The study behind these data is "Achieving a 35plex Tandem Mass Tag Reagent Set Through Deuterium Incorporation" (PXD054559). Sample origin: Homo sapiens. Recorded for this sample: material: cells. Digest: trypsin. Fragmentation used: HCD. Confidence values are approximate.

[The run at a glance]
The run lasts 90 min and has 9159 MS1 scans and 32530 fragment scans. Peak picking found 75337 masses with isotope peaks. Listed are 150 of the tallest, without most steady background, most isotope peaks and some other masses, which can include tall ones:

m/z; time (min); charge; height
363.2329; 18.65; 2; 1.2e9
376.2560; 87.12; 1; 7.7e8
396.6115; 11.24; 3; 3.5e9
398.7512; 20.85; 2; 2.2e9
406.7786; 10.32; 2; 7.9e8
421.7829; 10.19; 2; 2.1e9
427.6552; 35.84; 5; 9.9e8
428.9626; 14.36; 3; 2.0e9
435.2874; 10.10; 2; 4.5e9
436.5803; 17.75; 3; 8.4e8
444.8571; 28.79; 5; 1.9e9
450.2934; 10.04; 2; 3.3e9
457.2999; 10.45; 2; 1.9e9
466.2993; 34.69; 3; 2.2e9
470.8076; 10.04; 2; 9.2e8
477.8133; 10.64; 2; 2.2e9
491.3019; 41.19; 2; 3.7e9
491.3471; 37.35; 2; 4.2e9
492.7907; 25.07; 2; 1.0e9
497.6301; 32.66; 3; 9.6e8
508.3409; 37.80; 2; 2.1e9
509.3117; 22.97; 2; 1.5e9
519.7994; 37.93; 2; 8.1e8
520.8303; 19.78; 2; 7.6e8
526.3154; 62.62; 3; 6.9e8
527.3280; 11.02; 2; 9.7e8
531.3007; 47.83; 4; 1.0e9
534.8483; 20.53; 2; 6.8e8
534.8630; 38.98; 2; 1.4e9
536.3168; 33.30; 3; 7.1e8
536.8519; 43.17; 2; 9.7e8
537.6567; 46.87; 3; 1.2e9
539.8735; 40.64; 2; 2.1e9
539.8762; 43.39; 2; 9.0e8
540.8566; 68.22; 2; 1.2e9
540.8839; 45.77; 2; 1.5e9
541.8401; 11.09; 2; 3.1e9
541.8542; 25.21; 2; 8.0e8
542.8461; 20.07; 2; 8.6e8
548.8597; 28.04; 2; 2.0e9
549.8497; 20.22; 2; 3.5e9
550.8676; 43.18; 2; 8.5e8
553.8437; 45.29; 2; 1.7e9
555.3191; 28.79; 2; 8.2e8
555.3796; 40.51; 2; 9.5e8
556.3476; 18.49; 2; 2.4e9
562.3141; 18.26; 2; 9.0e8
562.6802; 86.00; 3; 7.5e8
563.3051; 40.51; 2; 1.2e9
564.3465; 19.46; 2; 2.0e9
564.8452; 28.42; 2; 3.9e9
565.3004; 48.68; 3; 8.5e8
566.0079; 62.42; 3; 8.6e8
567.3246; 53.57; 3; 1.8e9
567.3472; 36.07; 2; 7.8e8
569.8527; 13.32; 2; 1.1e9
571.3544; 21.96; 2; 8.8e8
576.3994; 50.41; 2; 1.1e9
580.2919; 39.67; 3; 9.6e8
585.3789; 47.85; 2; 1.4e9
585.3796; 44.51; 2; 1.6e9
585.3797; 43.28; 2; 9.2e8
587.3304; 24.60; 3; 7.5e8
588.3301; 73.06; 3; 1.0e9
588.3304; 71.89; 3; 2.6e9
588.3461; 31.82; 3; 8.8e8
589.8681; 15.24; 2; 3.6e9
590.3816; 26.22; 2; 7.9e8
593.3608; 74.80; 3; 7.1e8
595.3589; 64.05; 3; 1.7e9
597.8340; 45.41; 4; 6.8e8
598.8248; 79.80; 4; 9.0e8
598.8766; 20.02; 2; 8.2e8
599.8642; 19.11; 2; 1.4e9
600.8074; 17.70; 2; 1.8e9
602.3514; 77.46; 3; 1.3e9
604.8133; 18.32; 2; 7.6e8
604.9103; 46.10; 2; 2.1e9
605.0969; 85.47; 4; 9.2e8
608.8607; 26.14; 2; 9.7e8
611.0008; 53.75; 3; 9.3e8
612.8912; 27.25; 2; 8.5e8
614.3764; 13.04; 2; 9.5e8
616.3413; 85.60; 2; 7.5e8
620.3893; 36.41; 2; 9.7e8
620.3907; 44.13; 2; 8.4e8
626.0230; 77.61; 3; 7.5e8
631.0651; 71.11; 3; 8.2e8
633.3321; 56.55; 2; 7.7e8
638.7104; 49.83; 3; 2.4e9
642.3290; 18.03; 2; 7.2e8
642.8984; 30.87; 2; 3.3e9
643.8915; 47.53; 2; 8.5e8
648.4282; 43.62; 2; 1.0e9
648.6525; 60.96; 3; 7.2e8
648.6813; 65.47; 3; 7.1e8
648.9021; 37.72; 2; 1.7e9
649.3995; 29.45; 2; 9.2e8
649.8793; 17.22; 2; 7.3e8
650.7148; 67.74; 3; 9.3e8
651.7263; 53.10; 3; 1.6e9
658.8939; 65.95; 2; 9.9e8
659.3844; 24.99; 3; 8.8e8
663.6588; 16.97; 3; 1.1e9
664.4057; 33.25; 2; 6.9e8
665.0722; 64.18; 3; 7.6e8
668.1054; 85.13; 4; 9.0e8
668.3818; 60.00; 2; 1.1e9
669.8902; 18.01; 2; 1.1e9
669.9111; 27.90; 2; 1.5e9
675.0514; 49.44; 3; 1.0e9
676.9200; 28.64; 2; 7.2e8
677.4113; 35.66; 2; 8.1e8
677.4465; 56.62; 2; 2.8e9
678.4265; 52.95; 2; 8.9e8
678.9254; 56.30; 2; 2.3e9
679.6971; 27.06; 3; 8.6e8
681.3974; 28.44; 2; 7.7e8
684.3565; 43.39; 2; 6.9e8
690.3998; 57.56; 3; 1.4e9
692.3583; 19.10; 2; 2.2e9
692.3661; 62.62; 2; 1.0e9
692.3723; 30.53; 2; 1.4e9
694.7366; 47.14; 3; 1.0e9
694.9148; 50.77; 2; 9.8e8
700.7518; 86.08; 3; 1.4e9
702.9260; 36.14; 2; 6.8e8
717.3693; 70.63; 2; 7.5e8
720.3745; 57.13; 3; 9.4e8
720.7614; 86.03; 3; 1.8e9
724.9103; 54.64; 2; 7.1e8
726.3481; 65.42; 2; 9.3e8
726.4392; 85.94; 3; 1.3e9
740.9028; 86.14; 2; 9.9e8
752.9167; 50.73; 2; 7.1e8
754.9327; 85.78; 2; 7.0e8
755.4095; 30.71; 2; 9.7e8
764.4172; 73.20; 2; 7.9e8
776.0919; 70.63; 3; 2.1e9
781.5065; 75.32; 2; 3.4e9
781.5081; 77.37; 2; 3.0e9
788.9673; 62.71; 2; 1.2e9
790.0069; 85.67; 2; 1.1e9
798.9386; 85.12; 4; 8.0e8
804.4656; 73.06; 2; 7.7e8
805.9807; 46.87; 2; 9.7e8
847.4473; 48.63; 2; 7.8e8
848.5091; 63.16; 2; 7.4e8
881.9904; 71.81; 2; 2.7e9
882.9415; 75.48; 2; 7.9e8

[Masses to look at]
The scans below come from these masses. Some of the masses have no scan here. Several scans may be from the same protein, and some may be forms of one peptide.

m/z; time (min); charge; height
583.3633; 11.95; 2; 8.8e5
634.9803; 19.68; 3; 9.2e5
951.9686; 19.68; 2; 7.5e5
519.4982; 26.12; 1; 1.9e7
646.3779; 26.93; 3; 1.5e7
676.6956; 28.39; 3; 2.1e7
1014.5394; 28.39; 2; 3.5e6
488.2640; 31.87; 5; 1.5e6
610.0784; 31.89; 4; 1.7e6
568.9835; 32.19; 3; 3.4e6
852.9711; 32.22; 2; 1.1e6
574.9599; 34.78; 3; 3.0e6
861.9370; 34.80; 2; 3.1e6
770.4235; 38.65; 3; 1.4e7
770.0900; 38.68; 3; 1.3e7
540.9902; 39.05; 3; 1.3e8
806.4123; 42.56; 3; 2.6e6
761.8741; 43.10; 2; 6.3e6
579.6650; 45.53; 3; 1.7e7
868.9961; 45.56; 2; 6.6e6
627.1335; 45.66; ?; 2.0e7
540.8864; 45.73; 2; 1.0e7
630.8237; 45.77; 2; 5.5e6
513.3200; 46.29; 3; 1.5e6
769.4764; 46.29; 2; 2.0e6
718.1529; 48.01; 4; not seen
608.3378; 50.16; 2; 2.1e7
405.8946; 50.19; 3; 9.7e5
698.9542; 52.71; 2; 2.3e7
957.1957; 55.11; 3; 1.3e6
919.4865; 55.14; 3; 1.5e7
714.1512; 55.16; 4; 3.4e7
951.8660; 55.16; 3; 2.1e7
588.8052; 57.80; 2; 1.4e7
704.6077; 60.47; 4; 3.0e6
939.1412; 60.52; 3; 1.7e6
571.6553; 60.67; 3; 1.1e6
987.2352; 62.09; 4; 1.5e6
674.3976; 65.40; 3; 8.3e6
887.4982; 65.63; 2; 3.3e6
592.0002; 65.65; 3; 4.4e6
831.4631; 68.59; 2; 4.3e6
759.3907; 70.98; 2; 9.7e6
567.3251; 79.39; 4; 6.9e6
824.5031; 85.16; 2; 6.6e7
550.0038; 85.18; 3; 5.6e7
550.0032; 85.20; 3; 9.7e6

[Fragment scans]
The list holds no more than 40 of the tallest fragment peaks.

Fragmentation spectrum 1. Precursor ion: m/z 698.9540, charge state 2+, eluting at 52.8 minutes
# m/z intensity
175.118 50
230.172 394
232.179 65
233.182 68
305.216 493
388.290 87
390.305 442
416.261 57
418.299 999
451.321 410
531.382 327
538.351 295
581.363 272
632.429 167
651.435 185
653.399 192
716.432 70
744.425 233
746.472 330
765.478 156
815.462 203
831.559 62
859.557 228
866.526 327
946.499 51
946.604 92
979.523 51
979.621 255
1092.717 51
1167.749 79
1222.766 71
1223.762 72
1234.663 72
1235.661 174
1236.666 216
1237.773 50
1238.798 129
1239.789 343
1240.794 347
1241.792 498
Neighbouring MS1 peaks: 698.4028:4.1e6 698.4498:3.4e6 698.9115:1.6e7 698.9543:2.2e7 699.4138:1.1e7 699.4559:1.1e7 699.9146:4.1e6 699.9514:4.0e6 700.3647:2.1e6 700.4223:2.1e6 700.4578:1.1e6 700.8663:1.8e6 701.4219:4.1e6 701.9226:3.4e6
What each peak is:
- 418.299: b1
- 305.216: intact tag
- 390.305: a1
- 451.321: y1
- 746.472: b4
- 866.526: y5
- 531.382: b2
- 538.351: y2
- 859.557: b5
- 651.435: y3
- 632.429: b3
- 765.478: y4
- 831.559: a5
ID: [TMTpro]-IITNLSK[TMTpro]
Confidence: 95%
From: DNA topoisomerase 1 (TOP1, P11387) (or a close relative)

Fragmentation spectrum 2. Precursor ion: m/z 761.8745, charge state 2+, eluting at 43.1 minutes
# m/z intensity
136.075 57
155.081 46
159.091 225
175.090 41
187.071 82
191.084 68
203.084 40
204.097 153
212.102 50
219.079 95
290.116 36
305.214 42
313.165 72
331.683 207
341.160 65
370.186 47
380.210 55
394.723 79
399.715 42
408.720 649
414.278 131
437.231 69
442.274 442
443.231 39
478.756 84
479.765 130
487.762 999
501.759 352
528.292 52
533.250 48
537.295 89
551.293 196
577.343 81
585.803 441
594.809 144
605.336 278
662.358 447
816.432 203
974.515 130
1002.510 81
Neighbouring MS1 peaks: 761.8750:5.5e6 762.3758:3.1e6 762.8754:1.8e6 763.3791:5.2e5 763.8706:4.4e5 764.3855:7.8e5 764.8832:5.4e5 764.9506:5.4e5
What each peak is:
- 408.720: b5++
- 662.358: b3
- 442.274: b1
- 585.803: b8-H2O++
- 501.759: b6++
- 605.336: b2
- 159.091: imm. W
- 816.432: b5
- 551.293: b7++
- 204.097: y2
- 594.809: b8++
- 414.278: a1
- 974.515: a6
- 219.079: internal SM
- 187.071: y2-NH3
- 577.343: a2
- 1002.510: b6
- 191.084: internal SM-CO
- 341.160: internal PGW
- 136.075: imm. Y
- 212.102: internal GPG
- 155.081: internal GP
- 305.214: intact tag
- 399.715: b5-H2O++
- 175.090: internal MA-CO
- 203.084: internal MA
- 290.116: internal SMA
ID: [TMTpro]-HYGPGWVSMAN
Confidence: 99%
From: Peptidyl-prolyl cis-trans isomerase B (PPIB, P23284)

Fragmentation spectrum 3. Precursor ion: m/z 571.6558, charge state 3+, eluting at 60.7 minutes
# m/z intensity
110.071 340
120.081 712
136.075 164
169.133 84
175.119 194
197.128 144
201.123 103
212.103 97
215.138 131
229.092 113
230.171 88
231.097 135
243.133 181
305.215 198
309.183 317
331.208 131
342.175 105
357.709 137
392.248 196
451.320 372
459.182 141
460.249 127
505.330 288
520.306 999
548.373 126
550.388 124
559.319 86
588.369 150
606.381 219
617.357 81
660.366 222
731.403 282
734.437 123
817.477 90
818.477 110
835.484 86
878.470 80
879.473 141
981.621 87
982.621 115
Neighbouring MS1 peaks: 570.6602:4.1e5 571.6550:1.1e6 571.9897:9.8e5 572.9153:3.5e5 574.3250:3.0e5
What each peak is:
- 120.081: imm. F
- 505.330: b2
- 731.403: y7
- 660.366: y6
- 606.381: b3
- 305.215: intact tag
- 392.248: b1
- 175.119: y1
- 588.369: b3-H2O
- 331.208: y3
- 460.249: y4
- 734.437: b4
- 817.477: b5-H2O
- 559.319: y5
- 835.484: b5
- 878.470: y8
ID: [TMTpro]-SLTQTFATVEVGR
Confidence: 99%
From: Deoxynucleotidyltransferase terminal-interacting protein 2 (DNTTIP2, Q5QJE6)

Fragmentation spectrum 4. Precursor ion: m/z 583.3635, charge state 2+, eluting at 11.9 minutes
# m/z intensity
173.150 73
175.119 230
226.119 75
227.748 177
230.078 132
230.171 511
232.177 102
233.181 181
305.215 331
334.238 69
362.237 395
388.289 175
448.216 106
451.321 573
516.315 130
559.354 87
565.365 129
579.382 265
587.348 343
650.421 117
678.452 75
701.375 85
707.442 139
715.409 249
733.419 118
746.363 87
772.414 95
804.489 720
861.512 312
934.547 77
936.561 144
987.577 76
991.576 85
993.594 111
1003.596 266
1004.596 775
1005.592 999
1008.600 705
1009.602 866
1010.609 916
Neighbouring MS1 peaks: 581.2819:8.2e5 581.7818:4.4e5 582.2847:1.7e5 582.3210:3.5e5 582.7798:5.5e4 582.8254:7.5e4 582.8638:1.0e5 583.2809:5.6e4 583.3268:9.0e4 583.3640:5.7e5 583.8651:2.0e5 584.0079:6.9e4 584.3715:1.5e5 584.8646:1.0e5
What each peak is: no assignments
ID: unknown

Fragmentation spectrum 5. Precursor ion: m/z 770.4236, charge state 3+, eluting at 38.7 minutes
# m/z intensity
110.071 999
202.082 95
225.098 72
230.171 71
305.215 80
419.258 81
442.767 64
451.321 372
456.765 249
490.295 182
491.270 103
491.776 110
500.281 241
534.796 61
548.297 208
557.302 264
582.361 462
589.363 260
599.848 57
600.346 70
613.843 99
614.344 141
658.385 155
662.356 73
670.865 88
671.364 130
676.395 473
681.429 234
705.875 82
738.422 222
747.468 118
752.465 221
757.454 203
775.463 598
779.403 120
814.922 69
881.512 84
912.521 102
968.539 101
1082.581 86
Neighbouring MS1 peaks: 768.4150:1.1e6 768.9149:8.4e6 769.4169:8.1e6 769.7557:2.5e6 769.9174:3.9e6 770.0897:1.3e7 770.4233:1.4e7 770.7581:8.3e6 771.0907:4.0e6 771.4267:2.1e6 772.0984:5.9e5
What each peak is:
- 110.071: imm. H
- 775.463: b5
- 676.395: b4
- 582.361: y2
- 451.321: y1
- 557.302: b8++
- 589.363: b3
- 456.765: b6++
- 500.281: b7++
- 681.429: y3
- 752.465: y4
- 548.297: b8-H2O++
- 757.454: b5-H2O
- 490.295: b2
- 658.385: b4-H2O
- 614.344: b9++ M+1
- 671.364: b10++ M+1
- 747.468: a5
- 491.776: b7-H2O++ M+1
- 491.270: b7-H2O++
- 912.521: b6
- 968.539: y6
- 613.843: b9++
- 202.082: internal SN
- 670.865: b10++
- 1082.581: y7
- 881.512: y5
- 705.875: b11-NH3++
- 419.258: b1
- 305.215: intact tag
- 662.356: b10-NH3++
- 225.098: internal HS
ID: [TMTpro]-NAVSVHSNLNSEAVMK[TMTpro] as its M+1 isotope
Confidence: 98%
From: Deoxynucleotidyltransferase terminal-interacting protein 2 (DNTTIP2, Q5QJE6)

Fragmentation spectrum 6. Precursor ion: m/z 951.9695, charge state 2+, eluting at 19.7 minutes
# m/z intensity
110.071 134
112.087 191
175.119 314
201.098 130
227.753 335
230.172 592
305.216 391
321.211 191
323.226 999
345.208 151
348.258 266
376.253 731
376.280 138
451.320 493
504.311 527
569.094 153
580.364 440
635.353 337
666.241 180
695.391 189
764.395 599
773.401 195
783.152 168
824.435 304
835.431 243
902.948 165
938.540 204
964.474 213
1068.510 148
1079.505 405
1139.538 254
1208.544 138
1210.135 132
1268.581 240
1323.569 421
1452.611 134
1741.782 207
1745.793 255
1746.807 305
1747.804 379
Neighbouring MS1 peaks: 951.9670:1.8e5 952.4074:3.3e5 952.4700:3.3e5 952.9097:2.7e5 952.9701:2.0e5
What each peak is:
- 376.253: b1
- 764.395: b4
- 504.311: b2
- 451.320: y1
- 580.364: y2
- 1323.569: b9
- 1079.505: b7
- 305.216: intact tag
- 635.353: b3
- 824.435: y4
- 348.258: a1
- 1139.538: y7
- 835.431: b5
- 1268.581: y8
- 964.474: b6
- 695.391: y3
- 1068.510: y6
- 1208.544: b8
- 1452.611: b10
ID: [TMTpro]-AQMEAEDEDEK[TMTpro]
Confidence: 99%
From: RUN and FYVE domain-containing protein 2 (RUFY2, Q8WXA3)

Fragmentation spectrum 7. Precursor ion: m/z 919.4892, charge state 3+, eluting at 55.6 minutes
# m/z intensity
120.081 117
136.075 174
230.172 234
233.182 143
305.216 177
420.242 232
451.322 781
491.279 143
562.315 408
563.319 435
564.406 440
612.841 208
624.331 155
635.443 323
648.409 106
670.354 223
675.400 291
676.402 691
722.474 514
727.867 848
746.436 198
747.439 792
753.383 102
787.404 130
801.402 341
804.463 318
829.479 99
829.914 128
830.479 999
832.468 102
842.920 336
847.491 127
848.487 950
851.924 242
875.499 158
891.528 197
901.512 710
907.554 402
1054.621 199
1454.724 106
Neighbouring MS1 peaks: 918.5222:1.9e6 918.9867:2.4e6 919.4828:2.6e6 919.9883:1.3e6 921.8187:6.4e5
What each peak is:
- 727.867: b7++
- 451.322: y1
- 722.474: y4
- 564.406: y2
- 907.554: y6
- 801.402: b8++
- 842.920: b9-H2O++
- 635.443: y3
- 851.924: b9++
- 670.354: b6++
- 612.841: b5++
- 1054.621: y7
- 305.216: intact tag
- 120.081: imm. F
- 1454.724: b7
ID: [TMTpro]-K[TMTpro]EENDDDFTFGQSALK[TMTpro]
Confidence: 99%
From: S1 RNA-binding domain-containing protein 1 (SRBD1, Q8N5C6)

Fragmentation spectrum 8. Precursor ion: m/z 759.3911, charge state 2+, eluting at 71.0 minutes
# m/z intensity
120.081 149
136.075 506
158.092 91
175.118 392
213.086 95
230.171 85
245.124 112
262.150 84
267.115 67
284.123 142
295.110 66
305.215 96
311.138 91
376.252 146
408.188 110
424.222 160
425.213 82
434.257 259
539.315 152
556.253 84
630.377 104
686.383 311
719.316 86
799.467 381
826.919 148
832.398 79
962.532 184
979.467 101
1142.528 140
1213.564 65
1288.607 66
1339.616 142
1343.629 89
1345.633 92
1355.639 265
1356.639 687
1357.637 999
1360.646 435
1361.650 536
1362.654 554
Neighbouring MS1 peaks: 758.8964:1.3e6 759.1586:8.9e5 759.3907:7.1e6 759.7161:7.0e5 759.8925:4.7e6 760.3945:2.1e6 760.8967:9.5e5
What each peak is:
- 136.075: imm. Y
- 175.118: y1
- 799.467: b4
- 686.383: b3
- 962.532: b5
- 424.222: internal YFL
- 539.315: b2
- 120.081: imm. F
- 376.252: b1
- 1142.528: y8
- 245.124: y2-NH3
- 408.188: y3-NH3
- 979.467: y7
- 305.215: intact tag
- 158.092: y1-NH3
- 719.316: y5
- 556.253: y4
- 262.150: y2
- 425.213: y3
- 832.398: y6
ID: [TMTpro]-AYFLYMYSR
Confidence: 99%
From: Cell division cycle protein 23 homolog (CDC23, Q9UJX2)

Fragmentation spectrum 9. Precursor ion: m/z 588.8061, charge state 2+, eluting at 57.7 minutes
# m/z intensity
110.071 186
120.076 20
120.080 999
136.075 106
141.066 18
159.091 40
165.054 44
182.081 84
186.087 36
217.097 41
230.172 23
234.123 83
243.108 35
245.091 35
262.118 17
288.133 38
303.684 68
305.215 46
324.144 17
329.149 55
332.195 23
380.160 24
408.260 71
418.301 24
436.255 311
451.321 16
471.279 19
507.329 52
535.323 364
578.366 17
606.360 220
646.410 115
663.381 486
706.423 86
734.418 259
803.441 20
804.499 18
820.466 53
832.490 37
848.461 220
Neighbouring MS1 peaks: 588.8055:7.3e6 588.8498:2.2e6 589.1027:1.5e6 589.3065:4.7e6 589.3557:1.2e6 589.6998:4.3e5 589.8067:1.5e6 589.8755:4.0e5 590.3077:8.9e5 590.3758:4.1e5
What each peak is:
- 120.080: imm. F
- 663.381: b4
- 535.323: b2
- 436.255: b1
- 734.418: b5
- 606.360: b3
- 848.461: b6
- 136.075: imm. Y
- 706.423: a5
- 182.081: y1
- 234.123: internal NF-CO
- 408.260: a1
- 329.149: y2
- 820.466: a6
- 507.329: a2
- 305.215: intact tag
- 186.087: internal AN
- 243.108: internal GAN
- 578.366: a3
- 262.118: internal NF
ID: [TMTpro]-MVAGANFY
Confidence: 99%
From: Bifunctional 3'-phosphoadenosine 5'-phosphosulfate synthase 1 (PAPSS1, O43252)

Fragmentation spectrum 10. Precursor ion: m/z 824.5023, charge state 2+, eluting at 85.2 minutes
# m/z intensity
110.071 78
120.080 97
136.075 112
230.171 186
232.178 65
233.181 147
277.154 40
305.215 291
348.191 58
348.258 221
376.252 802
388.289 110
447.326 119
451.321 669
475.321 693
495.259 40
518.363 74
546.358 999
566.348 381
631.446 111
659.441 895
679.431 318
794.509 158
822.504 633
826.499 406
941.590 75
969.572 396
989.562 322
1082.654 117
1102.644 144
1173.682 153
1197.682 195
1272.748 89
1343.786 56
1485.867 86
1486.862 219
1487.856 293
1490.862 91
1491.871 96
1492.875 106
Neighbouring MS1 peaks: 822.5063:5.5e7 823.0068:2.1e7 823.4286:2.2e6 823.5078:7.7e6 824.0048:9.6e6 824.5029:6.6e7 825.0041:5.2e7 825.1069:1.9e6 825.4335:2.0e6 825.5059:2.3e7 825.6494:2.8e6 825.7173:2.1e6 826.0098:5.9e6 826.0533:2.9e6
What each peak is:
- 546.358: b3
- 659.441: b4
- 376.252: b1
- 475.321: b2
- 451.321: y1
- 822.504: b5
- 826.499: y4
- 969.572: b6
- 566.348: y2
- 989.562: y5
- 679.431: y3
- 305.215: intact tag
- 348.258: a1
- 1197.682: b8
- 794.509: a5
- 1173.682: y7
- 1102.644: y6
- 447.326: a2
- 1082.654: b7
- 136.075: imm. Y
- 631.446: a4
- 120.080: imm. F
- 1272.748: y8
- 518.363: a3
- 348.191: internal ALY
- 495.259: internal ALYF
- 277.154: internal LY
ID: [TMTpro]-AVALYFIDK[TMTpro]
Confidence: 99%
From: DNA topoisomerase 1 (TOP1, P11387) (or a close relative)

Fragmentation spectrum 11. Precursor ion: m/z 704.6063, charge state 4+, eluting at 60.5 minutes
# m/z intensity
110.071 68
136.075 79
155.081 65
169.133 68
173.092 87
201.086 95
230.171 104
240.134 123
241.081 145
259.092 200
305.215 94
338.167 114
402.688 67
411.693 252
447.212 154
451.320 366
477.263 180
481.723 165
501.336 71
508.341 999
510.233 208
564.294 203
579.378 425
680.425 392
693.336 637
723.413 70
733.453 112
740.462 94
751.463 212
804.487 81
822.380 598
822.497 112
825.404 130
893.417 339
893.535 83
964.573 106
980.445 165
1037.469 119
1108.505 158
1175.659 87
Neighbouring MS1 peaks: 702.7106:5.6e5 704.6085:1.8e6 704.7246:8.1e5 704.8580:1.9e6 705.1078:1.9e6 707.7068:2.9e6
What each peak is:
- 508.341: y2
- 693.336: b4
- 822.380: b5
- 579.378: y3
- 680.425: y4
- 451.320: y1
- 893.417: b6
- 751.463: y5
- 564.294: b3
- 259.092: internal EE
- 477.263: b2
- 980.445: b7
- 1108.505: b9
- 241.081: internal EE-H2O
- 1037.469: b8
- 822.497: y6
- 733.453: y5-H2O
- 964.573: y8
- 201.086: internal EA
- 305.215: intact tag
- 173.092: internal AT
- 893.535: y7
- 804.487: y6-H2O
- 155.081: internal AT-H2O
ID: [TMTpro]-GDSEEASGAEEEVGTVAAAATAGK[TMTpro]
Confidence: 99%
From: Sal-like protein 2 (SALL2, Q9Y467)

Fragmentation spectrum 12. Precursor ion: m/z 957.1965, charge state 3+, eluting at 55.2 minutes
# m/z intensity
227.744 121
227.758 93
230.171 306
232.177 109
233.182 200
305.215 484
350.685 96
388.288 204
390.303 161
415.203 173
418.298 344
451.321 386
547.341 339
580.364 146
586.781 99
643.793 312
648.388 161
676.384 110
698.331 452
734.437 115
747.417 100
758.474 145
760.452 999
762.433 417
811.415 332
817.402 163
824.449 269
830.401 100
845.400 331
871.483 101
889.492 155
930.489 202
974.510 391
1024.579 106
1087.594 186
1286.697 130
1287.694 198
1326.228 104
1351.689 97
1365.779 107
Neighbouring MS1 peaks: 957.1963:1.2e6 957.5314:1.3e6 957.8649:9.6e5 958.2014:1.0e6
What each peak is:
- 760.452: b8++
- 305.215: intact tag
- 762.433: b4
- 974.510: b6
- 451.321: y1
- 418.298: b1
- 547.341: b2
- 824.449: y4
- 1287.694: y9-CH4SO M+1
- 1087.594: b7
- 390.303: a1
- 648.388: b3
- 889.492: y5-CH4SO
- 580.364: y2
- 758.474: internal PDIK[TMTpro]
- 1286.697: y9-CH4SO
- 734.437: a4
ID: [TMTpro]-LETNPDIK[TMTpro]PSNVEPM[Oxidation]EK[TMTpro]
Confidence: 99%
From: Guanine nucleotide-binding protein-like 3 (GNL3, Q9BVP2)

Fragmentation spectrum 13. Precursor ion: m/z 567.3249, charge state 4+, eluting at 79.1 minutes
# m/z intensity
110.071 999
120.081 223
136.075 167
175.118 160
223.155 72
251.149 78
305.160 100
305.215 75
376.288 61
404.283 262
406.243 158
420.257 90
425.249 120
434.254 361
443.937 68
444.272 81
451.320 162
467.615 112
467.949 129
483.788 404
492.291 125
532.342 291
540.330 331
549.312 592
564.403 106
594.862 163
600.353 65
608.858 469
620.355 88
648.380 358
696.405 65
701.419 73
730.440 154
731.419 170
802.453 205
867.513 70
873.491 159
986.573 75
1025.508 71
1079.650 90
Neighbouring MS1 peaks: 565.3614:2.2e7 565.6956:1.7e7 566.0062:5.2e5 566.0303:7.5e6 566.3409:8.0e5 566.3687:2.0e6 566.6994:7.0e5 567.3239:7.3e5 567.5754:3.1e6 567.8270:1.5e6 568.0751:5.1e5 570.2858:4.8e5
What each peak is:
- 110.071: imm. H
- 549.312: y5
- 608.858: b8++
- 483.788: b6++
- 434.254: b5++
- 648.380: y6
- 540.330: b7++
- 532.342: b2
- 404.283: b1
- 120.081: imm. F
- 802.453: y8-CH4SO
- 731.419: y7-CH4SO
- 175.118: y1
- 873.491: y9-CH4SO
- 406.243: b8+++
- 730.440: b4
- 467.949: b10+++ M+1
- 492.291: y4
- 425.249: b5-H2O++
- 467.615: b10+++
- 305.160: y2-NH3
- 1079.650: b7
- 444.272: b9+++ M+1
- 251.149: internal IH
- 986.573: y10-CH4SO
- 305.215: intact tag
- 223.155: internal IH-CO
- 443.937: b9+++
- 600.353: b8-NH3++
- 376.288: a1
ID: [TMTpro]-VQPTHVIHLAAM[Oxidation]VGGLFR
Confidence: 99%
From: GDP-L-fucose synthase (GFUS, Q13630)

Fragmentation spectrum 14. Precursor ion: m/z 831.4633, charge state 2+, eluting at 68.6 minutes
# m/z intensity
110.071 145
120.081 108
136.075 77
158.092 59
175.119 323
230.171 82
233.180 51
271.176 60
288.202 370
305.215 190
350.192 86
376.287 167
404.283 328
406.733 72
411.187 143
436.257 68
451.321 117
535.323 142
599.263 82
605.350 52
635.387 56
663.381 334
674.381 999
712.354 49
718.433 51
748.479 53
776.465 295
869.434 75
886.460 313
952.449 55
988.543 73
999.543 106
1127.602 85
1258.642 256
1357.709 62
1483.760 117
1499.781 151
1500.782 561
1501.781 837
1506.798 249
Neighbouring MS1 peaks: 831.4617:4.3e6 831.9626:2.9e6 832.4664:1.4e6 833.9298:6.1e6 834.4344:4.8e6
What each peak is:
- 674.381: y6
- 288.202: y2
- 663.381: b3
- 404.283: b1
- 175.119: y1
- 886.460: y8
- 776.465: b4
- 1258.642: y11
- 305.215: intact tag
- 376.287: a1
- 535.323: b2
- 999.543: y9
- 1127.602: y10
- 599.263: internal PDSGLE
- 869.434: y8-NH3
- 988.543: b6
- 271.176: y2-NH3
- 158.092: y1-NH3
- 635.387: a3
ID: [TMTpro]-VMQLPDSGLEIR
Confidence: 99%
From: Putative segment polarity protein dishevelled homolog DVL1P1 (DVL1P1, P54792) (or a close relative)

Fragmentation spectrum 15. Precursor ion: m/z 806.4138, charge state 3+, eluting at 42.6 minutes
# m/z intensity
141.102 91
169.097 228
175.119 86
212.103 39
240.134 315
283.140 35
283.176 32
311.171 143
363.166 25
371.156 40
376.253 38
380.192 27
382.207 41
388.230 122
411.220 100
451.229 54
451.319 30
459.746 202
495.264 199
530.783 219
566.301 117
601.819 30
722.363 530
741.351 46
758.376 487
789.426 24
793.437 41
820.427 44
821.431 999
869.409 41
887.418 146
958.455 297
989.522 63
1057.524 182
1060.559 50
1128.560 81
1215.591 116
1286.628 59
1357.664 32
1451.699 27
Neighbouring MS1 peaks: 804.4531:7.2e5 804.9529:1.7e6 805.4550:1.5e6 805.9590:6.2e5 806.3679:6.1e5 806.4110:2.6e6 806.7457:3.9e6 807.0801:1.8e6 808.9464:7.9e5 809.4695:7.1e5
What each peak is:
- 821.431: b6
- 722.363: b5
- 758.376: y7
- 240.134: internal PAA
- 958.455: y9
- 169.097: internal PA
- 1057.524: y10
- 887.418: y8
- 311.171: internal PAAA
- 388.230: y3
- 1215.591: y12
- 141.102: internal PA-CO
- 175.119: y1
- 1128.560: y11
- 989.522: b8
- 1286.628: y13
- 1060.559: b9
- 741.351: y7-NH3
- 793.437: a6
- 869.409: y8-H2O
- 382.207: internal PAAAA
- 371.156: internal PASD
- 376.253: b1
- 1357.664: y14
ID: [TMTpro]-ASSGDVPAAAASAVAEPASDVNR
Confidence: 99%
From: Isoform 2 of Bromodomain-containing protein 1 (BRD1, O95696-2)

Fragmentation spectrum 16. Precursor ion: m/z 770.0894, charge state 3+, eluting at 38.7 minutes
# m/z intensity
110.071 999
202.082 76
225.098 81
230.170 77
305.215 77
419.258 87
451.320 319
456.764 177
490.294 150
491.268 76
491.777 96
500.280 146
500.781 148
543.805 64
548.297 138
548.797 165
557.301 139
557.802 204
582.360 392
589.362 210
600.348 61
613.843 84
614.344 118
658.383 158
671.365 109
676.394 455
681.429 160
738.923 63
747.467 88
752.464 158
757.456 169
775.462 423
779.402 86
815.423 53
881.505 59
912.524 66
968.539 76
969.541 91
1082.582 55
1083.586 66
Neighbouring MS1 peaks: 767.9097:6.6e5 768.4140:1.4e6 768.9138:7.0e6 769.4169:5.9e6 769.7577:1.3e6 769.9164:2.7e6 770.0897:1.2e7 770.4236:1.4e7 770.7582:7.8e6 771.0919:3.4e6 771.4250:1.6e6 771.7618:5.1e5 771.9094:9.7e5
What each peak is:
- 110.071: imm. H
- 676.394: b4
- 775.462: b5
- 582.360: y2
- 451.320: y1
- 589.362: b3
- 456.764: b6++
- 757.456: b5-H2O
- 548.797: b8-H2O++ M+1
- 681.429: y3
- 658.383: b4-H2O
- 752.464: y4
- 490.294: b2
- 500.781: b7++ M+1
- 500.280: b7++
- 557.301: b8++
- 548.297: b8-H2O++
- 614.344: b9++ M+1
- 969.541: y6 M+1
- 747.467: a5
- 419.258: b1
- 613.843: b9++
- 225.098: internal HS
- 305.215: intact tag
- 968.539: y6
- 202.082: internal SN
- 912.524: b6
- 1083.586: y7 M+1
- 881.505: y5
- 1082.582: y7
ID: [TMTpro]-NAVSVHSNLNSEAVMK[TMTpro]
Confidence: 99%
From: Deoxynucleotidyltransferase terminal-interacting protein 2 (DNTTIP2, Q5QJE6)

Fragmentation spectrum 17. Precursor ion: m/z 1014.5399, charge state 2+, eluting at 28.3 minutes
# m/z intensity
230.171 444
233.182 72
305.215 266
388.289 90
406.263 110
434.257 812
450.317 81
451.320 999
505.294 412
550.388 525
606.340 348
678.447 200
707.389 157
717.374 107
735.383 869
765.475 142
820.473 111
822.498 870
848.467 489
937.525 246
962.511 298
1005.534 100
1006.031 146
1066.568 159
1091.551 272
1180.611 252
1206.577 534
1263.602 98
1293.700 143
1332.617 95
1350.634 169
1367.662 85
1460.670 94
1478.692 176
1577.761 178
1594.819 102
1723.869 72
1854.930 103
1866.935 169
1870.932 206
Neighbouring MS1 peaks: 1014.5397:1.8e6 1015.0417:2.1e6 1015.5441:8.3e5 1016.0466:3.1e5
What each peak is:
- 451.320: y1
- 822.498: y5
- 735.383: b4
- 434.257: b1
- 1206.577: b8
- 550.388: y2
- 848.467: b5
- 505.294: b2
- 606.340: b3
- 962.511: b6
- 1091.551: b7
- 305.215: intact tag
- 1180.611: y8
- 937.525: y6
- 678.447: y3
- 1577.761: b12
- 1478.692: b11
- 1350.634: b10
- 1066.568: y7
- 707.389: a4
- 1006.031: parent-NH3++
- 1293.700: y9
- 765.475: y4
- 820.473: a5
- 406.263: a1
- 717.374: b4-H2O
- 1594.819: y12
- 1005.534: parent-H2O++
- 1263.602: b9
- 1332.617: b10-H2O
- 1460.670: b11-H2O
ID: [TMTpro]-EATELNEDGSQVK[TMTpro]
Confidence: 99%
From: RCC1 domain-containing protein 1 (RCCD1, A6NED2)

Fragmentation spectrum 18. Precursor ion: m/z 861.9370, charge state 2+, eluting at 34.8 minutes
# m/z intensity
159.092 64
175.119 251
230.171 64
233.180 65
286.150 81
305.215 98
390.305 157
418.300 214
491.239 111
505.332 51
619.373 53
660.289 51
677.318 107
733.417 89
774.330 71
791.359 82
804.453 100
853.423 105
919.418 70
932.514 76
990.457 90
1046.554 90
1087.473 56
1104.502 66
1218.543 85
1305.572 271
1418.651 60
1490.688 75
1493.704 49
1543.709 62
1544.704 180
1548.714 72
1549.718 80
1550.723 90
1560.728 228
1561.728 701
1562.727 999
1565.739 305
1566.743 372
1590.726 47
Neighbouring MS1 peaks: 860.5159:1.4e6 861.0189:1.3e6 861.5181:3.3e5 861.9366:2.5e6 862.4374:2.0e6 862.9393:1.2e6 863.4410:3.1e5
What each peak is:
- 1305.572: y11
- 175.119: y1
- 418.300: b1
- 390.305: a1
- 491.239: y4
- 677.318: y5
- 853.423: parent-NH3++
- 804.453: b5
- 305.215: intact tag
- 990.457: y8
- 1046.554: b7
- 733.417: b4
- 1218.543: y10
- 791.359: y6
- 286.150: y2-NH3
- 932.514: b6
- 774.330: y6-NH3
- 919.418: y7
- 1104.502: y9
- 159.092: imm. W
- 1087.473: y9-NH3
- 619.373: b3
- 660.289: y5-NH3
- 505.332: b2
ID: [TMTpro]-LSNNAQNWGMQR
Confidence: 99%
From: Bifunctional 3'-phosphoadenosine 5'-phosphosulfate synthase 1 (PAPSS1, O43252)

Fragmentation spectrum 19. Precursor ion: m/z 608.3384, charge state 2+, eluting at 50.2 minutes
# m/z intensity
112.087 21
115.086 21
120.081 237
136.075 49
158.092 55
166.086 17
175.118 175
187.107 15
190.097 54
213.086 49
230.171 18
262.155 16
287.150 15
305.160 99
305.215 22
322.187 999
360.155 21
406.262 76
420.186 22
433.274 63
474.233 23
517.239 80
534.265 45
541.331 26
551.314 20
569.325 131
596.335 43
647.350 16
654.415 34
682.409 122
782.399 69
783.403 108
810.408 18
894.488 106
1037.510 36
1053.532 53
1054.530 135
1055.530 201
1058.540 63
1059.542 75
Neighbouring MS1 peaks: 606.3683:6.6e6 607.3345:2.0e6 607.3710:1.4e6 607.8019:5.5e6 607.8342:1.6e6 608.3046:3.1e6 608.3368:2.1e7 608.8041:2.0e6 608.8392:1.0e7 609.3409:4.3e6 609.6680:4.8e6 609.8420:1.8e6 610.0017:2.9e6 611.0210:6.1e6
What each peak is:
- 322.187: y2
- 120.081: imm. F
- 175.118: y1
- 569.325: b2
- 682.409: b3
- 894.488: b5
- 305.160: y2-NH3
- 517.239: y4-NH3
- 406.262: b1
- 158.092: y1-NH3
- 213.086: internal PD
- 136.075: imm. Y
- 534.265: y4
- 654.415: a3
- 541.331: a2
- 420.186: y3-NH3
- 305.215: intact tag
- 112.087: imm. R-NH3
- 360.155: internal PDF
- 551.314: b2-H2O
- 810.408: y6
- 647.350: y5
ID: [TMTpro]-TYLPDFR
Confidence: 98%
From: GDP-L-fucose synthase (GFUS, Q13630)

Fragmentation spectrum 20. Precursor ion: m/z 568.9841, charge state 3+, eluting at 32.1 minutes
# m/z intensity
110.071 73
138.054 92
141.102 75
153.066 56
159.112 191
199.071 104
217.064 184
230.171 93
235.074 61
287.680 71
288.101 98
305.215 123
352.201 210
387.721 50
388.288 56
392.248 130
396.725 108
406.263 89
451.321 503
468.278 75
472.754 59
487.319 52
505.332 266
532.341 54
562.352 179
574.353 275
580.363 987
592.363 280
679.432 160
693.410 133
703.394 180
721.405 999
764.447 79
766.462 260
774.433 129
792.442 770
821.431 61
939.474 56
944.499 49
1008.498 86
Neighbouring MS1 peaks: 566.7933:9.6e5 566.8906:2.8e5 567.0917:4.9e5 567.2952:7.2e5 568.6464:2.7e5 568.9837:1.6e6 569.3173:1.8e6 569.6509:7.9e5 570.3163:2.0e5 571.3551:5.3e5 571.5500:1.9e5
What each peak is:
- 721.405: b4
- 580.363: y2
- 792.442: b5
- 451.321: y1
- 592.363: b3
- 574.353: b3-H2O
- 505.332: b2
- 766.462: y4
- 217.064: internal M[Oxidation]S-H2O
- 703.394: b4-H2O
- 562.352: y2-H2O
- 679.432: y3
- 693.410: a4
- 392.248: b1
- 774.433: b5-H2O
- 305.215: intact tag
- 1008.498: b7-H2O
- 764.447: a5
- 235.074: internal M[Oxidation]S
- 939.474: b6
- 487.319: b2-H2O
ID: [TMTpro]-SLSEAM[Oxidation]SVEK[TMTpro]
Confidence: 99%
From: Parafibromin (CDC73, Q6P1J9)

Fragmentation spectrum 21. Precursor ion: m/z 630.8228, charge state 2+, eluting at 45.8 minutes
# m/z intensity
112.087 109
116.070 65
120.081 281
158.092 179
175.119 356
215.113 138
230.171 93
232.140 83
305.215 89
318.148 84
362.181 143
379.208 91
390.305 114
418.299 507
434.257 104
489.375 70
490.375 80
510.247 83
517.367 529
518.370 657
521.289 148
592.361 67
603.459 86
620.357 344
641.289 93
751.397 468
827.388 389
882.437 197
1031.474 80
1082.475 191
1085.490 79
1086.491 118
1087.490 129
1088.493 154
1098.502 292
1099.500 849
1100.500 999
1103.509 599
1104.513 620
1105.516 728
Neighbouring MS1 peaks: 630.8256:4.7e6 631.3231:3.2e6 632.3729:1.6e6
What each peak is:
- 751.397: b4
- 827.388: y7
- 175.119: y1
- 620.357: b3
- 120.081: imm. F
- 882.437: b5
- 158.092: y1-NH3
- 521.289: b2
- 362.181: y3-NH3
- 215.113: y2-NH3
- 112.087: imm. R-NH3
- 434.257: b1
- 641.289: y5
- 379.208: y3
- 305.215: intact tag
- 318.148: internal SVM
- 510.247: y4
- 232.140: y2
- 592.361: a3
ID: [TMTpro]-ESVMMFGR
Confidence: 99%
From: S1 RNA-binding domain-containing protein 1 (SRBD1, Q8N5C6)

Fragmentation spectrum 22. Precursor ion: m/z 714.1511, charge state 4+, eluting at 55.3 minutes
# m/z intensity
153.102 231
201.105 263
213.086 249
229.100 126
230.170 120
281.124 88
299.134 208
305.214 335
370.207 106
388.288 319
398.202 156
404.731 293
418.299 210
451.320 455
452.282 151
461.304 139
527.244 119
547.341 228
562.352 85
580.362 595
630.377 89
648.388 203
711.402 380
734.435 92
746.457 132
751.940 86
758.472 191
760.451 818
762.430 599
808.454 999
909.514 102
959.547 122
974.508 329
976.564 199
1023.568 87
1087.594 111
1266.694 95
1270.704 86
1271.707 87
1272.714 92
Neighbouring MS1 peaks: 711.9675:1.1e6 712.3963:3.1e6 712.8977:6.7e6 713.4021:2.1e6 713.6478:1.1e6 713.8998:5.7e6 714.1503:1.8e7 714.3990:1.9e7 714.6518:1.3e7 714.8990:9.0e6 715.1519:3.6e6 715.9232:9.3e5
Compared with scan 12, the neutral mass is about 15.99 Da lighter. Recurring here: that scan's b2, b3, b4, b6, b7, b8++, y1 and y2. Moved by the same mass: that scan's y4 to 808.454.
What each peak is:
- 808.454: y4
- 760.451: b8++
- 762.430: b4
- 580.362: y2
- 451.320: y1
- 711.402: y3
- 305.214: intact tag
- 974.508: b6
- 404.731: y4++
- 201.105: internal PM-CO
- 213.086: internal PD
- 547.341: b2
- 418.299: b1
- 299.134: internal PSN
- 648.388: b3
- 758.472: internal PDIK[TMTpro]
- 398.202: internal PSNV
- 229.100: internal PM
- 527.244: internal PSNVE
- 1087.594: b7
- 909.514: b11++
- 734.435: a4
- 630.377: b3-H2O
- 281.124: internal PSN-H2O
- 1023.568: b13++
- 751.940: b8-NH3++
- 562.352: y2-H2O
ID: [TMTpro]-LETNPDIK[TMTpro]PSNVEPMEK[TMTpro]
Confidence: 99%
From: Guanine nucleotide-binding protein-like 3 (GNL3, Q9BVP2)

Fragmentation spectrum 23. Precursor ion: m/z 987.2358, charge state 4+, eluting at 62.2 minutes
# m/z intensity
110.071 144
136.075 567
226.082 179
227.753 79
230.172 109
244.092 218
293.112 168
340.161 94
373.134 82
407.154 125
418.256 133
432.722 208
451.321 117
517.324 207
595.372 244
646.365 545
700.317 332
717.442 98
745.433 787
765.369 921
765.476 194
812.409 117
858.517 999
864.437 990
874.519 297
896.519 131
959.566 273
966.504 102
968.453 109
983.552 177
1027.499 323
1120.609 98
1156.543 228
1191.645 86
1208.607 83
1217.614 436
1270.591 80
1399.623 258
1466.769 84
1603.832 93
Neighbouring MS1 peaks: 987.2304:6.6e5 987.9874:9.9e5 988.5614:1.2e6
What each peak is:
- 864.437: b6
- 765.369: b5
- 136.075: imm. Y
- 1217.614: y20++
- 1027.499: b7
- 1399.623: b10
- 595.372: y3
- 1156.543: b8
- 244.092: internal EN
- 765.476: y5
- 226.082: internal EN-H2O
- 983.552: y7
- 293.112: internal YE
- 110.071: imm. H
- 896.519: y6
- 407.154: internal YEN
- 451.321: y1
- 966.504: y15++
- 1120.609: y8
- 340.161: internal PGGQ
- 1603.832: y12
- 1191.645: y9
- 1466.769: y11
- 1208.607: y20-H2O++
- 373.134: internal ENE
- 1270.591: b9
ID: [TMTpro]-SGNSDVYENEIPGGQYTNLHFQAHSMGLGSK[TMTpro]
Confidence: 99%
From: Pyruvate carboxylase, mitochondrial (PC, P11498)

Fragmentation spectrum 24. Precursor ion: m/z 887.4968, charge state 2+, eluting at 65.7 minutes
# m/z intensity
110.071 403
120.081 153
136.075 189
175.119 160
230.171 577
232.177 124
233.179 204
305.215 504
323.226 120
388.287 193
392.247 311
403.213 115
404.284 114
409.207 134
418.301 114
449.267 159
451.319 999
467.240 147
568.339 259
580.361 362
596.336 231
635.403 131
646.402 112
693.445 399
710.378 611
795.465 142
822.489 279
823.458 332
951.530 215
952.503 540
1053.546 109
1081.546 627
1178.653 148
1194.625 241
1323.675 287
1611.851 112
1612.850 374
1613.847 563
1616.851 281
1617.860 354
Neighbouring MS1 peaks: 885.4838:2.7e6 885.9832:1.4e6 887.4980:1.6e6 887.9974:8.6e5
What each peak is:
- 451.319: y1
- 1081.546: b7
- 710.378: b4
- 952.503: b6
- 305.215: intact tag
- 693.445: y3
- 580.361: y2
- 823.458: b5
- 392.247: b1
- 1323.675: b9
- 822.489: y4
- 568.339: a3
- 1194.625: b8
- 596.336: b3
- 951.530: y5
- 449.267: b2
- 120.081: imm. F
- 1178.653: y7
- 795.465: a5
- 1053.546: a7
ID: [TMTpro]-SGFNLEELEK[TMTpro]
Confidence: 99%
From: Guanine nucleotide-binding protein-like 3 (GNL3, Q9BVP2)

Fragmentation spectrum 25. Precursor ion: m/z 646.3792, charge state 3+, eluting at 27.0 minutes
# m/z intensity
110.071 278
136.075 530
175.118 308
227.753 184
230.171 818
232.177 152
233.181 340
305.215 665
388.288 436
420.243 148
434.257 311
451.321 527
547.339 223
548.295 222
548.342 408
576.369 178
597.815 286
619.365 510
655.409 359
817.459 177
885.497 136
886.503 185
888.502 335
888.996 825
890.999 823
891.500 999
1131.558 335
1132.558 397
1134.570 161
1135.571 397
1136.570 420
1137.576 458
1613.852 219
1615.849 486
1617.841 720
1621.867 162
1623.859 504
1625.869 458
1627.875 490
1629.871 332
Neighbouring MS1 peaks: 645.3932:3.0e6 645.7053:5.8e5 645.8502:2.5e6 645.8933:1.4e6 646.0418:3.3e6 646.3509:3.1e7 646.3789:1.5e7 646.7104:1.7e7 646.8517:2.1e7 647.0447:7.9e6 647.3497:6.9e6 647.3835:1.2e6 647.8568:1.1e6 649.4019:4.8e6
What each peak is:
- 305.215: intact tag
- 451.321: y1
- 655.409: y3
- 885.497: y5
ID: [TMTpro]-GK[TMTpro]EETEGFK[TMTpro]
Confidence: 90%
From: Parafibromin (CDC73, Q6P1J9)

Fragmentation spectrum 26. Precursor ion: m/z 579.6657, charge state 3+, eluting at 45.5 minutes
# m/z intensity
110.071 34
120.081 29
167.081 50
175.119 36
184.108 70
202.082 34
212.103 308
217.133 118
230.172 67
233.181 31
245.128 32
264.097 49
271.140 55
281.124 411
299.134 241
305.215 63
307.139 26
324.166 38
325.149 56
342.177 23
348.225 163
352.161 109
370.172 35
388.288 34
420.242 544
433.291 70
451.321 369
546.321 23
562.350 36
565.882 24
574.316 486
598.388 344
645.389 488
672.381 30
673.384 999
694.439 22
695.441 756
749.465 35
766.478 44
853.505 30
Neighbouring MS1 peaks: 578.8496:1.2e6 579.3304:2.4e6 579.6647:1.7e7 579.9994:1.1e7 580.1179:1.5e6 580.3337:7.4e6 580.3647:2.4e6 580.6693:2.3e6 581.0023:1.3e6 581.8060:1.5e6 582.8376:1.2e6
What each peak is:
- 673.384: b4
- 695.441: y3
- 420.242: b1
- 645.389: a4
- 574.316: b3
- 281.124: internal PNS-H2O
- 451.321: y1
- 598.388: y2
- 212.103: internal PN
- 299.134: internal PNS
- 348.225: y3++
- 217.133: internal PF-CO
- 184.108: internal PN-CO
- 305.215: intact tag
- 766.478: y4
- 370.172: internal PNSA
- 202.082: internal NS
- 245.128: internal PF
- 853.505: y5
- 120.081: imm. F
- 546.321: a3
ID: [TMTpro]-DPGVPNSAPFK[TMTpro]
Confidence: 99%
From: Guanine nucleotide-binding protein-like 3 (GNL3, Q9BVP2)

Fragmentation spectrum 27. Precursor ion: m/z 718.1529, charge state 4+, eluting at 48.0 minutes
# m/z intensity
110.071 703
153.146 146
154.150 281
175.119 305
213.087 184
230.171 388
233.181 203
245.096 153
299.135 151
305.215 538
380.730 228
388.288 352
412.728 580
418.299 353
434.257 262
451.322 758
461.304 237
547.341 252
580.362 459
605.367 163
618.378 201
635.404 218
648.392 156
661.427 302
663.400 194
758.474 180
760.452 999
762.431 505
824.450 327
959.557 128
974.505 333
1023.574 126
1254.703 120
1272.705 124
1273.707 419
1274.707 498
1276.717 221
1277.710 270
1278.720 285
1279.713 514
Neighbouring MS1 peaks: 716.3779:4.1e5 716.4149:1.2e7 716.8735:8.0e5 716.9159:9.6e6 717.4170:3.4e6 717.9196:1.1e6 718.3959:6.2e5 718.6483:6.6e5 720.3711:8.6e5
Same neutral mass as scan 12, in a different charge state, but 7 min earlier. Recurring here: scan 12's b2, b3, b4, b6, b8++, y1, y2 and y4.
What each peak is:
- 760.452: b8++
- 451.322: y1
- 412.728: y4++
- 305.215: intact tag
- 762.431: b4
- 580.362: y2
- 418.299: b1
- 974.505: b6
- 824.450: y4
- 547.341: b2
- 380.730: y4-CH4SO++
- 663.400: y3-CH4SO
- 758.474: internal PDIK[TMTpro]
- 648.392: b3
- 299.135: internal PSN
- 1023.574: b13++
ID: [TMTpro]-LETNPDIK[TMTpro]PSNVEPM[Oxidation]EK[TMTpro]
Confidence: 99%
From: Guanine nucleotide-binding protein-like 3 (GNL3, Q9BVP2)

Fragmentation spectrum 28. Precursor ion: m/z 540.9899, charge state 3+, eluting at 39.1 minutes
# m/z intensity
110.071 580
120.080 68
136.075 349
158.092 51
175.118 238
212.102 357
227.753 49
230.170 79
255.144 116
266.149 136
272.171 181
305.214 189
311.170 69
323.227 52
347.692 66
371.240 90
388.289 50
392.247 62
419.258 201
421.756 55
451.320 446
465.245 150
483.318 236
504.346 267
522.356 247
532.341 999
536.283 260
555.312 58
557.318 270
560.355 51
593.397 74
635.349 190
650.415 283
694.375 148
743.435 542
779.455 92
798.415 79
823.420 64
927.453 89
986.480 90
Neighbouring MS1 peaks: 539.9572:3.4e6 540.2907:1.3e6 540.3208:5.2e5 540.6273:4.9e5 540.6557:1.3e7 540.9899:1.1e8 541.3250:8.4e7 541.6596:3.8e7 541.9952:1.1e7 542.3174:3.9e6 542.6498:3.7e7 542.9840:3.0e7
What each peak is:
- 532.341: b3
- 743.435: b5
- 451.320: y1
- 212.102: internal PN
- 650.415: y4
- 504.346: a3
- 522.356: y2
- 419.258: b2
- 305.214: intact tag
- 779.455: y5
- 593.397: y3
- 311.170: internal PNV
ID: [TMTpro]-GGIPNVEGAAK[TMTpro]
Confidence: 99%
From: Guanine nucleotide-binding protein-like 3 (GNL3, Q9BVP2)

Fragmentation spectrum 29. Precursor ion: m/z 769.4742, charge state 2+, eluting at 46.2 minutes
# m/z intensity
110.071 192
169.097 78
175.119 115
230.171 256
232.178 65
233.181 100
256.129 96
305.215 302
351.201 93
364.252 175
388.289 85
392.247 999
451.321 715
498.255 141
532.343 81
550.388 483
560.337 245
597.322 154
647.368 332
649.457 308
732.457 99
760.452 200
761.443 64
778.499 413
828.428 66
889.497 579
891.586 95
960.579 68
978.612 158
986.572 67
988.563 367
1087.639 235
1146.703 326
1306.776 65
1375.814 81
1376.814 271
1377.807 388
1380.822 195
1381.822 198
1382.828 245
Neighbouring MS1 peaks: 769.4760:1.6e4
What each peak is:
- 392.247: b1
- 451.321: y1
- 889.497: b6
- 550.388: y2
- 778.499: y4
- 988.563: b7
- 647.368: b4
- 1146.703: y8
- 649.457: y3
- 305.215: intact tag
- 560.337: b3
- 1087.639: b8
- 760.452: b5
- 364.252: a1
- 978.612: y6
- 597.322: internal PASIEV
- 498.255: internal PASIE
- 732.457: a5
- 256.129: internal PAS
- 891.586: y5
- 532.343: a3
- 169.097: internal PA
ID: [TMTpro]-SPASIEVVK[TMTpro]
Confidence: 99%
From: Guanine nucleotide-binding protein-like 3 (GNL3, Q9BVP2)

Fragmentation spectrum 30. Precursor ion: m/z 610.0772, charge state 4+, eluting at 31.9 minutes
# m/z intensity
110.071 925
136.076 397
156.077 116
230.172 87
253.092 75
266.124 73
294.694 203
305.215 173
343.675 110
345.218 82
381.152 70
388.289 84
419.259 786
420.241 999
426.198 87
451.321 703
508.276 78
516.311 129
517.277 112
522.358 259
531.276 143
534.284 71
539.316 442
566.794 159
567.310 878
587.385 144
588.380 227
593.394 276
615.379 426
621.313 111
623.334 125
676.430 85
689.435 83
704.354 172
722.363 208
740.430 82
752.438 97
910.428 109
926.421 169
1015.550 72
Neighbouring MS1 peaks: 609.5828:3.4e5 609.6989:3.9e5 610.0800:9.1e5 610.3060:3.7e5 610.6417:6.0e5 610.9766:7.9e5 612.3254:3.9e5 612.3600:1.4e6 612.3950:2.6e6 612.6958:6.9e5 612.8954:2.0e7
What each peak is:
- 110.071: imm. H
- 419.259: b1
- 451.321: y1
- 615.379: b3
- 588.380: y2
- 294.694: y2++
- 305.215: intact tag
- 566.794: b8++
- 587.385: a3
- 531.276: b7++
- 516.311: b2
- 623.334: b9++
- 752.438: b4
- 689.435: y3
- 345.218: y3++
- 253.092: internal HN[Deamidated]
- 266.124: internal GHA
- 1015.550: y6-CH4SO
- 381.152: internal N[Deamidated]GHA
ID: [TMTpro]-NPVHN[Deamidated]GHALLM[Oxidation]QDTHK[TMTpro]
Confidence: 95%
From: Bifunctional 3'-phosphoadenosine 5'-phosphosulfate synthase 1 (PAPSS1, O43252)

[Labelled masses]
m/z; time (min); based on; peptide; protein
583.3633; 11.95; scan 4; no label; -
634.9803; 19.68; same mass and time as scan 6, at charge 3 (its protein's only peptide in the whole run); [TMTpro]-AQMEAEDEDEK[TMTpro]; RUFY2 (rests on one peptide)
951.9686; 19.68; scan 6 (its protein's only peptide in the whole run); [TMTpro]-AQMEAEDEDEK[TMTpro]; RUFY2 (rests on one peptide)
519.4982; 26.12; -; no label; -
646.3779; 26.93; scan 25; [TMTpro]-GK[TMTpro]EETEGFK[TMTpro]; CDC73
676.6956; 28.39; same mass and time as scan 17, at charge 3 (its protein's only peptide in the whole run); [TMTpro]-EATELNEDGSQVK[TMTpro]; RCCD1 (rests on one peptide)
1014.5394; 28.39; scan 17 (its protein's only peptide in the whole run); [TMTpro]-EATELNEDGSQVK[TMTpro]; RCCD1 (rests on one peptide)
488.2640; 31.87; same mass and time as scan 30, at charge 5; [TMTpro]-NPVHN[Deamidated]GHALLM[Oxidation]QDTHK[TMTpro]; PAPSS1
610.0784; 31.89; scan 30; [TMTpro]-NPVHN[Deamidated]GHALLM[Oxidation]QDTHK[TMTpro]; PAPSS1
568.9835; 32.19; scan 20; [TMTpro]-SLSEAM[Oxidation]SVEK[TMTpro]; CDC73
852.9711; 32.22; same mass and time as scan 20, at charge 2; [TMTpro]-SLSEAM[Oxidation]SVEK[TMTpro]; CDC73
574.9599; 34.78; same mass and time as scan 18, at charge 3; [TMTpro]-LSNNAQNWGMQR; PAPSS1
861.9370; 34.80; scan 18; [TMTpro]-LSNNAQNWGMQR; PAPSS1
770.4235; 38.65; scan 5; [TMTpro]-NAVSVHSNLNSEAVMK[TMTpro] as its M+1 isotope; DNTTIP2
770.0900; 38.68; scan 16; [TMTpro]-NAVSVHSNLNSEAVMK[TMTpro]; DNTTIP2
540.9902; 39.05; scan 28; [TMTpro]-GGIPNVEGAAK[TMTpro]; GNL3
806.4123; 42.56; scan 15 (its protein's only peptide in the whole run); [TMTpro]-ASSGDVPAAAASAVAEPASDVNR; BRD1 (rests on one peptide)
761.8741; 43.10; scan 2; [TMTpro]-HYGPGWVSMAN; PPIB
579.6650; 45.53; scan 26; [TMTpro]-DPGVPNSAPFK[TMTpro]; GNL3
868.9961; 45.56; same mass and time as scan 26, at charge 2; [TMTpro]-DPGVPNSAPFK[TMTpro]; GNL3
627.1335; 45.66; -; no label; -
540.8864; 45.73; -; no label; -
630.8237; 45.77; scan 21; [TMTpro]-ESVMMFGR; SRBD1
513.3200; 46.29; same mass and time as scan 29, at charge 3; [TMTpro]-SPASIEVVK[TMTpro]; GNL3
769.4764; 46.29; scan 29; [TMTpro]-SPASIEVVK[TMTpro]; GNL3
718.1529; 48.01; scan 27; [TMTpro]-LETNPDIK[TMTpro]PSNVEPM[Oxidation]EK[TMTpro]; GNL3
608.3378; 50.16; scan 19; [TMTpro]-TYLPDFR; GFUS
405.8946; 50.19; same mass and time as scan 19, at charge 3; [TMTpro]-TYLPDFR; GFUS
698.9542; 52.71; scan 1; [TMTpro]-IITNLSK[TMTpro]; TOP1 (or a close relative)
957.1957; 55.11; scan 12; [TMTpro]-LETNPDIK[TMTpro]PSNVEPM[Oxidation]EK[TMTpro]; GNL3
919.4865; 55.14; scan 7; [TMTpro]-K[TMTpro]EENDDDFTFGQSALK[TMTpro]; SRBD1
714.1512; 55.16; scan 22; [TMTpro]-LETNPDIK[TMTpro]PSNVEPMEK[TMTpro]; GNL3
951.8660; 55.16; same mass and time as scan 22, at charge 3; [TMTpro]-LETNPDIK[TMTpro]PSNVEPMEK[TMTpro]; GNL3
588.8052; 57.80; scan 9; [TMTpro]-MVAGANFY; PAPSS1
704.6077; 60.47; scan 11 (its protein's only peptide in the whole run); [TMTpro]-GDSEEASGAEEEVGTVAAAATAGK[TMTpro]; SALL2 (rests on one peptide)
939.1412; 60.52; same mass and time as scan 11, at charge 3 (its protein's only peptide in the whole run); [TMTpro]-GDSEEASGAEEEVGTVAAAATAGK[TMTpro]; SALL2 (rests on one peptide)
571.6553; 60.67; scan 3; [TMTpro]-SLTQTFATVEVGR; DNTTIP2
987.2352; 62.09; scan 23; [TMTpro]-SGNSDVYENEIPGGQYTNLHFQAHSMGLGSK[TMTpro]; PC
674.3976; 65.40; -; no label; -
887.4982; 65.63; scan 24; [TMTpro]-SGFNLEELEK[TMTpro]; GNL3
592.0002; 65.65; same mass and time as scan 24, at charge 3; [TMTpro]-SGFNLEELEK[TMTpro]; GNL3
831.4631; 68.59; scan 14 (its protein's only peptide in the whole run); [TMTpro]-VMQLPDSGLEIR; DVL1P1 (or a close relative) (rests on one peptide)
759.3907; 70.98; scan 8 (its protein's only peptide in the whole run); [TMTpro]-AYFLYMYSR; CDC23 (rests on one peptide)
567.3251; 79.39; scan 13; [TMTpro]-VQPTHVIHLAAM[Oxidation]VGGLFR; GFUS
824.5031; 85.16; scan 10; [TMTpro]-AVALYFIDK[TMTpro]; TOP1 (or a close relative)
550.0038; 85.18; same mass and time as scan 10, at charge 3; [TMTpro]-AVALYFIDK[TMTpro]; TOP1 (or a close relative)
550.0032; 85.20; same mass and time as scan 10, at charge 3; [TMTpro]-AVALYFIDK[TMTpro]; TOP1 (or a close relative)

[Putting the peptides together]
- Scans 1 and 10: 2 peptides of DNA topoisomerase 1 (TOP1, P11387). These scans cover residues 293-299 and 476-484 of its 765 residues. Each could also come from a close relative.
- Scans 3, 5 and 16: 2 peptides of Deoxynucleotidyltransferase terminal-interacting protein 2 (DNTTIP2, Q5QJE6). These scans cover residues 346-374 of its 756 residues.
- Scans 7 and 21: 2 peptides of S1 RNA-binding domain-containing protein 1 (SRBD1, Q8N5C6). These scans cover residues 167-182 and 516-523 of its 995 residues.
- Scans 9, 18 and 30: 3 peptides of Bifunctional 3'-phosphoadenosine 5'-phosphosulfate synthase 1 (PAPSS1, O43252). These scans cover residues 13-24, 422-437 and 511-518 of its 624 residues.
- Scans 12, 22, 24, 26, 27, 28 and 29: 5 peptides of Guanine nucleotide-binding protein-like 3 (GNL3, Q9BVP2). These scans cover residues 47-57, 92-108, 324-332, 378-388 and 425-434 of its 549 residues.
- Scans 13 and 19: 2 peptides of GDP-L-fucose synthase (GFUS, Q13630). These scans cover residues 61-78 and 291-297 of its 321 residues.
- Scans 20 and 25: 2 peptides of Parafibromin (CDC73, Q6P1J9). These scans cover residues 172-181 and 300-308 of its 531 residues.